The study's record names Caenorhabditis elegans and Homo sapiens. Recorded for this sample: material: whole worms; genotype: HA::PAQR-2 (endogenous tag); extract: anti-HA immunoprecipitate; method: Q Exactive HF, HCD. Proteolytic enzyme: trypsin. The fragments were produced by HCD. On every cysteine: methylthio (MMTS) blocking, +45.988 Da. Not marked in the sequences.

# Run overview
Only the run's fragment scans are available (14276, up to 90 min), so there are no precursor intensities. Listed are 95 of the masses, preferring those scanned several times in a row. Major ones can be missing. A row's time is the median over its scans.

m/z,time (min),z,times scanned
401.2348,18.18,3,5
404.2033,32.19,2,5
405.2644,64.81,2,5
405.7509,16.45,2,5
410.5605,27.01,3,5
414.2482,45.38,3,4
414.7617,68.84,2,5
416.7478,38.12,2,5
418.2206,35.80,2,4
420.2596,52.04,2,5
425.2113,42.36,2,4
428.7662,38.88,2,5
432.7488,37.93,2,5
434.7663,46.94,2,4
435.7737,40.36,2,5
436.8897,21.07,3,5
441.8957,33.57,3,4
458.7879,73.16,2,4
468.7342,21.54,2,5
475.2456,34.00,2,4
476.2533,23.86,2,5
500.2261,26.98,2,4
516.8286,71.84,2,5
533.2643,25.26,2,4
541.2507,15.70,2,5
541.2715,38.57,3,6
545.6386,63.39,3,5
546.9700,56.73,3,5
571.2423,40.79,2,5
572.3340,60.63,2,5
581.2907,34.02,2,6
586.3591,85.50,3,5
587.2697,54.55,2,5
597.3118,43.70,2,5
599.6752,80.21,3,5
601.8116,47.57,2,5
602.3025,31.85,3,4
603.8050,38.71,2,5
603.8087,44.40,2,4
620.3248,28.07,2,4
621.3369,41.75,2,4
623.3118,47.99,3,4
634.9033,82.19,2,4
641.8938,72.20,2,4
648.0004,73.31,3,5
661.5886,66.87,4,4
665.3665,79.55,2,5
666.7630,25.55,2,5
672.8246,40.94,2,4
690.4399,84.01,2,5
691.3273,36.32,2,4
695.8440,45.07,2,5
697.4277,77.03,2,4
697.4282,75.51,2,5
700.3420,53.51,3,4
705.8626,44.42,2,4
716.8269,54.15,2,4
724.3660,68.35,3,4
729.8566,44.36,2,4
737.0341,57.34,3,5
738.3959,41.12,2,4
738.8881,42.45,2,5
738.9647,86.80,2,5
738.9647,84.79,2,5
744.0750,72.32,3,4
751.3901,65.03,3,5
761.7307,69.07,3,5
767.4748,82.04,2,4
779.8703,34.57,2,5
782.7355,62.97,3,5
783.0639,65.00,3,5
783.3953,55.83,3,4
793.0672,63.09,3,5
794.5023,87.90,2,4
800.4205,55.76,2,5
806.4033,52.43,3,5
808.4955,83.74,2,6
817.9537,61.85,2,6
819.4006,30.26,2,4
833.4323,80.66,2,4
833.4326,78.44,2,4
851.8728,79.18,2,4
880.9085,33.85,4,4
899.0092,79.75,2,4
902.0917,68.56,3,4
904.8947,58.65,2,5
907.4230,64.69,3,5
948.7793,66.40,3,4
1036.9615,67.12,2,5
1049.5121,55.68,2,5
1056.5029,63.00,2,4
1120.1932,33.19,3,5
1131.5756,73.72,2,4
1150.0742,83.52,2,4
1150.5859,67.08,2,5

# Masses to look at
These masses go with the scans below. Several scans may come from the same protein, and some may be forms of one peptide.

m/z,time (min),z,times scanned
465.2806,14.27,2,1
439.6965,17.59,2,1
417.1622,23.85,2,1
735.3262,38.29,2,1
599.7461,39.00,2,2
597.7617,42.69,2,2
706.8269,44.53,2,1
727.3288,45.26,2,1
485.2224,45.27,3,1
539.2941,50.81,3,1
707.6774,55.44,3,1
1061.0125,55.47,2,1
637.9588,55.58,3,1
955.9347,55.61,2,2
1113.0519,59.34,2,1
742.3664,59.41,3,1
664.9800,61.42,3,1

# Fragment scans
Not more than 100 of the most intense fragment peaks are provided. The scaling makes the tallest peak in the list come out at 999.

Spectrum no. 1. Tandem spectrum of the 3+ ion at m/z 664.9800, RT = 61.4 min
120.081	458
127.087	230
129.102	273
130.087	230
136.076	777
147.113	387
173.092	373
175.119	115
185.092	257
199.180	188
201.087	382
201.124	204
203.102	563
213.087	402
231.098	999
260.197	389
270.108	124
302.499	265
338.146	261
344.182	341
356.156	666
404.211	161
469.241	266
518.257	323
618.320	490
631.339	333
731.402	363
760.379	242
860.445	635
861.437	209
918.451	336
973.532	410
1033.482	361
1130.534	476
Peak identities: 129.102 is y1-H2O; 130.087 is y1-NH3; 147.113 is y1; 201.124 is VT internal; 203.102 is a2; 213.087 is b2-H2O; 231.098 is b2; 270.108 is PDG internal; 344.182 is b3; 404.211 is y4; 518.257 is y5; 631.339 is y6; 760.379 is y7; 861.437 is y8; 918.451 is y9; 1033.482 is y10; 1130.534 is y11
Best hit: TEIIGCVTPDGTEINAGEK (99%)

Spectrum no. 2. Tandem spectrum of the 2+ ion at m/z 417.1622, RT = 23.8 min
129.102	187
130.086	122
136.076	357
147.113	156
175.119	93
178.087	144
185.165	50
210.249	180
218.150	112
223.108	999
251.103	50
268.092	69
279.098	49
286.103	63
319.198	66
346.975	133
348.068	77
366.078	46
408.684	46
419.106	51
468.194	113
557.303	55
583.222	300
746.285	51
Peak identities: 129.102 is y1-H2O; 130.086 is y1-NH3; 136.076 is immonium Y; 147.113 is y1; 218.150 is y2; 223.108 is a2; 251.103 is b2; 279.098 is YD internal; 319.198 is y3; 348.068 is DCT-H2O internal; 366.078 is DCT internal; 468.194 is y4; 583.222 is y5; 746.285 is y6
Best hit: SYDCTAK (99%)

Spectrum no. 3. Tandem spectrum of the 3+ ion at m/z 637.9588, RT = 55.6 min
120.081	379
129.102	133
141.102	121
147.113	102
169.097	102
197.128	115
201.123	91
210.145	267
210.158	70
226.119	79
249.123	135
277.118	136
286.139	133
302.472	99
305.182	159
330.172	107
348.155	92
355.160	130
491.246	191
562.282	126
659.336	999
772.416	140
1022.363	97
Peak identities: 120.081 is immonium F; 129.102 is y1-H2O; 141.102 is PA-CO internal; 147.113 is y1; 169.097 is PA internal; 226.119 is PAG internal; 249.123 is a2; 277.118 is b2; 305.182 is y3; 330.172 is y7²⁺; 348.155 is b3; 355.160 is PAGE internal; 491.246 is y5; 562.282 is y6; 659.336 is y7; 772.416 is y8; 1022.363 is b10-H2O
Best hit: FEACVGQDGSVIPAGETGK with an M+1 precursor (90%)

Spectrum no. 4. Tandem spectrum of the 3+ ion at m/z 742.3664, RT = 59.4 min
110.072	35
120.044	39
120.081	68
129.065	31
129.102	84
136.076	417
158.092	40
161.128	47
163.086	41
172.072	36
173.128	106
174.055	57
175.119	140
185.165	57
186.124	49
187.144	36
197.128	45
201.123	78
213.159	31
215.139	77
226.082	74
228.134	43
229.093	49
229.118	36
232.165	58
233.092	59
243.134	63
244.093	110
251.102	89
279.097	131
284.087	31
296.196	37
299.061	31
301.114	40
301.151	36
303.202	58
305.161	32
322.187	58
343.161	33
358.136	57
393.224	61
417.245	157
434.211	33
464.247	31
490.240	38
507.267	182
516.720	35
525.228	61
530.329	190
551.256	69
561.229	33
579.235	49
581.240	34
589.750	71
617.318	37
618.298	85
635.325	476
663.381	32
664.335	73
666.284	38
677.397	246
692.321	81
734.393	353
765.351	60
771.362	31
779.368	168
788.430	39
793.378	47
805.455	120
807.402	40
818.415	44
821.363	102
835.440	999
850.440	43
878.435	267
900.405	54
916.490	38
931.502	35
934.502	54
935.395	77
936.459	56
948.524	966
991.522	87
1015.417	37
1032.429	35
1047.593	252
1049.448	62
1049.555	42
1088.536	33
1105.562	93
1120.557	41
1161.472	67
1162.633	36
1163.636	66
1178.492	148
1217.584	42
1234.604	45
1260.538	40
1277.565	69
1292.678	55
Peak identities: 120.081 is immonium F; 136.076 is immonium Y; 158.092 is y1-NH3; 173.128 is TV-CO internal; 175.119 is y1; 185.165 is VI-CO internal; 186.124 is GK internal; 187.144 is IT-CO internal; 197.128 is IT-H2O internal; 201.123 is TV internal; 213.159 is VI internal; 215.139 is IT internal; 226.082 is EN-H2O internal; 228.134 is VQ internal; 229.093 is NN internal; 229.118 is DL internal; 243.134 is LE internal; 244.093 is EN internal; 251.102 is a2; 279.097 is b2; 301.151 is DGK internal; 305.161 is y2-NH3; 322.187 is y2; 343.161 is NEV internal; 358.136 is ENN internal; 393.224 is y3; 490.240 is y4-NH3; 507.267 is y4; 516.720 is b9-NH3²⁺; 525.228 is b9²⁺; 561.229 is b5-H2O; 579.235 is b5; 581.240 is b10-NH3²⁺; 589.750 is b10²⁺; 618.298 is y5-NH3; 635.325 is y5; 692.321 is b6; 734.393 is y6; 818.415 is y7-NH3; 821.363 is b7; 835.440 is y7; 931.502 is y8-NH3; 948.524 is y8; 1032.429 is b9-NH3; 1047.593 is y9; 1049.448 is b9; 1161.472 is b10-NH3; 1178.492 is b10; 1260.538 is b11-NH3; 1277.565 is b11
Best hit: YDGKDLENNEVITVQNAFR (99%)

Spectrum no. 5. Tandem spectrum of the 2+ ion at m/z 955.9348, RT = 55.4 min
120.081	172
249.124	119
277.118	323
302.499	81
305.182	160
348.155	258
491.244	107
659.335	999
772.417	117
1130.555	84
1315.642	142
Peak identities: 120.081 is immonium F; 249.124 is a2; 277.118 is b2; 305.182 is y3; 348.155 is b3; 491.244 is y5; 659.335 is y7; 772.417 is y8; 1130.555 is y12; 1315.642 is y14
Best hit: FEACVGQDGSVIPAGETGK (90%)

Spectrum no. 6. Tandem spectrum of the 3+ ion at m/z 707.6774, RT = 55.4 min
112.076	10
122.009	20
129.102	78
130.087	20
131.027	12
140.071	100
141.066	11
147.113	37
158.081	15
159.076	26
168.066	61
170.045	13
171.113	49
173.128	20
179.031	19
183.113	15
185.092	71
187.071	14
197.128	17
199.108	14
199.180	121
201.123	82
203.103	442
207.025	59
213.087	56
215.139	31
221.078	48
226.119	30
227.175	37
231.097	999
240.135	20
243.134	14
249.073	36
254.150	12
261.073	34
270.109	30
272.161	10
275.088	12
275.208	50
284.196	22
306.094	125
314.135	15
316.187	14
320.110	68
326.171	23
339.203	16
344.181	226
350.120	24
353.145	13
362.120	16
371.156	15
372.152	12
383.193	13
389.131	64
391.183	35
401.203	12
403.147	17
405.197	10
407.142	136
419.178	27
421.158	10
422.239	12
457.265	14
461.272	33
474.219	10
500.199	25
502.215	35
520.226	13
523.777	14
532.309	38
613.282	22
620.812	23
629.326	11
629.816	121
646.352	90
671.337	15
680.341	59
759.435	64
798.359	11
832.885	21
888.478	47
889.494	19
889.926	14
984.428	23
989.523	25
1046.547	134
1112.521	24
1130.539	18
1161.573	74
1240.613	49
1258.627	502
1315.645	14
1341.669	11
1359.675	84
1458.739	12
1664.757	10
Against scan 1, the neutral mass is about 128.09 Da heavier. The peaks in common include that scan's b2, b3 and y1. Moved by the same mass: scan 1's y4 to 532.309 (y5 here), y5 to 646.352 (y6 here), y6 to 759.435 (y7 here), y7 to 888.478 (y8 here), y8 to 989.523 (y9 here).
Peak identities: 129.102 is y1-H2O; 130.087 is y1-NH3; 141.066 is GT-H2O internal; 147.113 is y1; 159.076 is GT internal; 171.113 is IG internal; 173.128 is VT-CO internal; 179.031 is GC-CO internal; 183.113 is VT-H2O internal; 187.071 is GE internal; 199.108 is TP internal; 199.180 is II-CO internal; 201.123 is VT internal; 203.103 is a2; 207.025 is GC internal; 213.087 is b2-H2O; 215.139 is EI-CO internal; 221.078 is CV-CO internal; 227.175 is II internal; 231.097 is b2; 243.134 is EI internal; 249.073 is CV internal; 270.109 is PDG internal; 275.208 is y2; 284.196 is IIG internal; 306.094 is GCV internal; 314.135 is TPD internal; 316.187 is a3; 320.110 is IGC internal; 326.171 is b3-H2O; 344.181 is b3; 350.120 is CVT internal; 371.156 is TPDG internal; 372.152 is NAGE internal; 401.203 is GTEI internal; 403.147 is DGTE internal; 407.142 is GCVT internal; 419.178 is IGCV internal; 457.265 is b4; 461.272 is y4; 500.199 is PDGTE internal; 523.777 is y10²⁺; 532.309 is y5; 613.282 is PDGTEI internal; 620.812 is y12-H2O²⁺; 629.326 is y6-NH3; 629.816 is y12²⁺; 646.352 is y6; 671.337 is y13-H2O²⁺; 680.341 is y13²⁺; 759.435 is y7; 832.885 is y16²⁺; 888.478 is y8; 989.523 is y9; 1046.547 is y10; 1161.573 is y11; 1240.613 is y12-H2O; 1258.627 is y12; 1341.669 is y13-H2O; 1359.675 is y13; 1458.739 is y14; 1664.757 is y16
Best hit: TEIIGCVTPDGTEINAGEKK (99%)

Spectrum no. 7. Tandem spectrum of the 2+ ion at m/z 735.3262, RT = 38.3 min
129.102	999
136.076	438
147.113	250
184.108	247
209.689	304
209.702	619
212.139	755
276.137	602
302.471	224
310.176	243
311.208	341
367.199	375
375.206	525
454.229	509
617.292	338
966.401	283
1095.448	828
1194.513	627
Peak identities: 129.102 is y1-H2O; 136.076 is immonium Y; 147.113 is y1; 212.139 is b2-CH4SO; 276.137 is b2; 310.176 is y2; 311.208 is b3-CH4SO; 367.199 is y3; 375.206 is b3; 454.229 is y4; 617.292 is y5; 966.401 is y8; 1095.448 is y9; 1194.513 is y10
Best hit: M(ox)KVETCVYSGYK (99%)

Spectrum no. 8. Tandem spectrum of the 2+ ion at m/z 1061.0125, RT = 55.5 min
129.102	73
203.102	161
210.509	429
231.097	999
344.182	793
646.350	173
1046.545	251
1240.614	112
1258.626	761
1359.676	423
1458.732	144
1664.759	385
The same neutral mass as scan 6, in a different charge state and at about the same time. The peaks in common include that scan's b2, b3, y6, y10, y12, y13, y14 and y16.
Peak identities: 129.102 is y1-H2O; 203.102 is a2; 231.097 is b2; 344.182 is b3; 646.350 is y6; 1046.545 is y10; 1240.614 is y12-H2O; 1258.626 is y12; 1359.676 is y13; 1458.732 is y14; 1664.759 is y16
Best hit: TEIIGCVTPDGTEINAGEKK (90%)

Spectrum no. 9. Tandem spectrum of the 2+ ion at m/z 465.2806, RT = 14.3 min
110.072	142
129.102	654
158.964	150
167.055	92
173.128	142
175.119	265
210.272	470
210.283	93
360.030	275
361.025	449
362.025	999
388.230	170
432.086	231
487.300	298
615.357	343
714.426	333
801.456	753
Peak identities: 175.119 is y1; 388.230 is y3; 487.300 is y4; 615.357 is y5; 714.426 is y6; 801.456 is y7
Best hit: KSVQVVNR (99%)

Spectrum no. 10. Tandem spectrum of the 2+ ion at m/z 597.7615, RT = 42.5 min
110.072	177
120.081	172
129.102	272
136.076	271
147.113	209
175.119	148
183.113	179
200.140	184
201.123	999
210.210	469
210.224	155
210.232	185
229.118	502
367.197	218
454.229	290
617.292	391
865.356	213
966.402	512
Compared with scan 7, the neutral mass is about 275.13 Da lighter. Recurring here: that scan's y1, y3, y4, y5 and y8.
Peak identities: 129.102 is y1-H2O; 136.076 is immonium Y; 147.113 is y1; 201.123 is a2; 229.118 is b2; 367.197 is y3; 454.229 is y4; 617.292 is y5; 865.356 is y7; 966.402 is y8
Best hit: VETCVYSGYK (99%)

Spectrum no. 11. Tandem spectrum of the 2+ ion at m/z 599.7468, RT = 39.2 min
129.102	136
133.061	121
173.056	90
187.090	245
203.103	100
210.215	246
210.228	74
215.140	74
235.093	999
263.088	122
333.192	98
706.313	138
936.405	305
Peak identities: 129.102 is y1-H2O; 215.140 is LT internal; 235.093 is a2; 263.088 is b2; 333.192 is y2; 706.313 is y6; 936.405 is y8
Best hit: CLTEDNGSWK (90%)

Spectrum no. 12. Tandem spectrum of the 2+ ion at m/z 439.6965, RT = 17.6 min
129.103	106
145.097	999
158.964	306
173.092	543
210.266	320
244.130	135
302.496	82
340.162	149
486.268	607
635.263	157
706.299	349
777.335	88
Peak identities: 129.103 is y1-H2O; 145.097 is a2; 173.092 is b2; 244.130 is b3; 340.162 is PGGQ internal; 486.268 is y5; 635.263 is y6; 706.299 is y7; 777.335 is y8
Best hit: TAACPGGQK (99%)

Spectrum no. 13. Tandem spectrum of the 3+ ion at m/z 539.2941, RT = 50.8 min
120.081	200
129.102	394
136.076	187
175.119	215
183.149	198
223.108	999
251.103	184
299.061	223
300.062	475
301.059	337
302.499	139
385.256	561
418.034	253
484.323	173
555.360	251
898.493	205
Peak identities: 136.076 is immonium Y; 175.119 is y1; 223.108 is a2; 251.103 is b2; 385.256 is y3; 484.323 is y4; 555.360 is y5; 898.493 is y8
Best hit: SYEPLKEDVAVPIR (90%)

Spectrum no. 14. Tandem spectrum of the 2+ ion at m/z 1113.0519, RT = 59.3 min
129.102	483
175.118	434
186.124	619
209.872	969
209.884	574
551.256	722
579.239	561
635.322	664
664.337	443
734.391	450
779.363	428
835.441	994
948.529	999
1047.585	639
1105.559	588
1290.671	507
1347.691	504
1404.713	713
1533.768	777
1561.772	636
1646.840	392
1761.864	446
Same neutral mass as scan 4, at another charge and at about the same time. The peaks in common include scan 4's b5, y1, y5, y6, y7, y8 and y9.
Peak identities: 175.118 is y1; 186.124 is GK internal; 579.239 is b5; 635.322 is y5; 734.391 is y6; 835.441 is y7; 948.529 is y8; 1047.585 is y9; 1290.671 is y11; 1404.713 is y12; 1533.768 is y13; 1646.840 is y14; 1761.864 is y15
Best hit: YDGKDLENNEVITVQNAFR (90%)

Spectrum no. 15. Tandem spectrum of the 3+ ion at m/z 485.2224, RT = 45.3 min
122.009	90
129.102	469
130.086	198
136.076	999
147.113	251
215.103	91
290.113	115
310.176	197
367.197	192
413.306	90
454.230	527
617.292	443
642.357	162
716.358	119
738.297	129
Against scan 7, this peptide measures about 15.99 Da lighter. The peaks in common include that scan's y1, y2, y3, y4 and y5.
Peak identities: 129.102 is y1-H2O; 130.086 is y1-NH3; 136.076 is immonium Y; 147.113 is y1; 310.176 is y2; 367.197 is y3; 454.230 is y4; 617.292 is y5; 716.358 is y6; 738.297 is b6
Best hit: MKVETCVYSGYK (99%)

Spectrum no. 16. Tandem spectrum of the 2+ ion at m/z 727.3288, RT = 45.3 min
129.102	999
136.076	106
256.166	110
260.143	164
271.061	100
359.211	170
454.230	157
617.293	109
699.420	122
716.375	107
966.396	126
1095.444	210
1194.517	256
Against scan 7, this peptide measures about 15.99 Da lighter. Recurring here: scan 7's y4, y5, y9 and y10. Moved by the same mass: scan 7's b2 to 260.143, b3 to 359.211.
Peak identities: 129.102 is y1-H2O; 136.076 is immonium Y; 260.143 is b2; 359.211 is b3; 454.230 is y4; 617.293 is y5; 1095.444 is y9; 1194.517 is y10
Best hit: MKVETCVYSGYK (99%)

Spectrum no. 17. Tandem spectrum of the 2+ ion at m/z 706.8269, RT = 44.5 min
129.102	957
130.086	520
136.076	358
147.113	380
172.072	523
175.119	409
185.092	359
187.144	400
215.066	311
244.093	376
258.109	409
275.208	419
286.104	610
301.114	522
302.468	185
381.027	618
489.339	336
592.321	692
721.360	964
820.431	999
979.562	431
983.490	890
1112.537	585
Peak identities: 136.076 is immonium Y; 172.072 is b2; 175.119 is y1; 301.114 is b3; 592.321 is y5; 721.360 is y6; 820.431 is y7; 983.490 is y8; 1112.537 is y9
Best hit: NGEEYVEGNFVR (99%)

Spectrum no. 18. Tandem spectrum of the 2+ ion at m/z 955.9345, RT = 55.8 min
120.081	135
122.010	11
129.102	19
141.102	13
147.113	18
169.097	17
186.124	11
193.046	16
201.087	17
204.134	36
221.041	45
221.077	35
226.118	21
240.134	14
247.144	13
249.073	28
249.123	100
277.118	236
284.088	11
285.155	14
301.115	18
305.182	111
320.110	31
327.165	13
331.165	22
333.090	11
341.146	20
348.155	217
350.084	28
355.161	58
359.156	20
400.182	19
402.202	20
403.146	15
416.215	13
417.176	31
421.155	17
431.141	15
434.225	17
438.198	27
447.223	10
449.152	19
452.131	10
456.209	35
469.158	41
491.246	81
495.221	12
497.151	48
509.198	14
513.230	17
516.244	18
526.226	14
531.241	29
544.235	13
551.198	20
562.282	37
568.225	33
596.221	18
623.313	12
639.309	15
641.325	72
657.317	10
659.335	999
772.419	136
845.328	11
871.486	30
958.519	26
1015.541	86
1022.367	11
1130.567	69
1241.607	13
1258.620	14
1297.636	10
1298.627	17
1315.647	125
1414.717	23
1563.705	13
The same precursor as scan 5 and at about the same time. Shared peaks include that scan's b2, b3, y3, y5, y7, y8, y12 and y14.
Peak identities: 120.081 is immonium F; 129.102 is y1-H2O; 141.102 is PA-CO internal; 147.113 is y1; 169.097 is PA internal; 186.124 is y2-H2O; 193.046 is AC-CO internal; 201.087 is EA internal; 204.134 is y2; 221.041 is AC internal; 221.077 is CV-CO internal; 226.118 is PAG internal; 249.073 is CV internal; 249.123 is a2; 277.118 is b2; 285.155 is VGQ internal; 301.115 is GQD internal; 305.182 is y3; 320.110 is ACV internal; 348.155 is b3; 350.084 is EAC internal; 355.161 is PAGE internal; 359.156 is DGSV internal; 400.182 is VGQD internal; 416.215 is y4-H2O; 434.225 is y4; 449.152 is EACV internal; 456.209 is PAGET internal; 469.158 is a4; 491.246 is y5; 497.151 is b4; 513.230 is PAGETG internal; 562.282 is y6; 568.225 is a5; 596.221 is b5; 641.325 is y7-H2O; 659.335 is y7; 772.419 is y8; 871.486 is y9; 958.519 is y10; 1015.541 is y11; 1022.367 is b10-H2O; 1130.567 is y12; 1241.607 is y13-NH3; 1258.620 is y13; 1297.636 is y14-H2O; 1298.627 is y14-NH3; 1315.647 is y14; 1414.717 is y15; 1563.705 is y16
Best hit: FEACVGQDGSVIPAGETGK (99%)

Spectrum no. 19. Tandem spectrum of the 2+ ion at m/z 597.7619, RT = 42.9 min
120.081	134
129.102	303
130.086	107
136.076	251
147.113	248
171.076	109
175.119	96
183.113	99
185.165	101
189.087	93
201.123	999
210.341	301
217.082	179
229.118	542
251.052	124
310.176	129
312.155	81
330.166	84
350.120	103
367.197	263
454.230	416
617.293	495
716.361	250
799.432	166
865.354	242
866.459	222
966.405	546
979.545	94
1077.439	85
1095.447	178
Same precursor as scan 10 and at about the same time. The peaks in common include that scan's b2, y1, y3, y4, y5, y7 and y8.
Peak identities: 129.102 is y1-H2O; 130.086 is y1-NH3; 136.076 is immonium Y; 147.113 is y1; 201.123 is a2; 229.118 is b2; 251.052 is TC internal; 310.176 is y2; 312.155 is b3-H2O; 330.166 is b3; 350.120 is TCV internal; 367.197 is y3; 454.230 is y4; 617.293 is y5; 716.361 is y6; 865.354 is y7; 966.405 is y8; 1077.439 is y9-H2O; 1095.447 is y9
Best hit: VETCVYSGYK (99%)

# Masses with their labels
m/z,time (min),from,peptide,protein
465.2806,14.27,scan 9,KSVQVVNR,rpl-24
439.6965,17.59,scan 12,TAACPGGQK,ZC412.3
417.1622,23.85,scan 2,SYDCTAK,ZC412.3
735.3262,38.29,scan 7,M(ox)KVETCVYSGYK,rpl-24
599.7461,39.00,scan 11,CLTEDNGSWK,ZC412.3
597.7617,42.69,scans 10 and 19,VETCVYSGYK,rpl-24
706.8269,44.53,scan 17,NGEEYVEGNFVR,ZC412.3
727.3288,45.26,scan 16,MKVETCVYSGYK,rpl-24
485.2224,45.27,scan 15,MKVETCVYSGYK,rpl-24
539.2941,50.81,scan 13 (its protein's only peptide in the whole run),SYEPLKEDVAVPIR,dbt-1 (rests on one peptide)
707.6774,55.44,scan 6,TEIIGCVTPDGTEINAGEKK,ZC412.3
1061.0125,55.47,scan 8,TEIIGCVTPDGTEINAGEKK,ZC412.3
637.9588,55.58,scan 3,FEACVGQDGSVIPAGETGK with an M+1 precursor,ZC412.3
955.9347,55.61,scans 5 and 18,FEACVGQDGSVIPAGETGK,ZC412.3
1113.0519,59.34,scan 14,YDGKDLENNEVITVQNAFR,ZC412.3
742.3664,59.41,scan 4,YDGKDLENNEVITVQNAFR,ZC412.3
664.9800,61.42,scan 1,TEIIGCVTPDGTEINAGEK,ZC412.3

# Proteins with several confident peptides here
- Scans 1, 2, 3, 4, 5, 6, 8, 11, 12, 14, 17 and 18: 8 peptides of Uncharacterized protein ZC412.3 (ZC412.3, Q23307, Caenorhabditis elegans). These scans cover residues 22-40, 43-72, 98-106, 128-146, 172-178 and 185-196 of its 250 residues.
- Scans 7, 9, 10, 15, 16 and 19: 3 peptides of Large ribosomal subunit protein eL24 (rpl-24, O01868, Caenorhabditis elegans). These scans cover residues 1-12 and 76-83 of its 159 residues.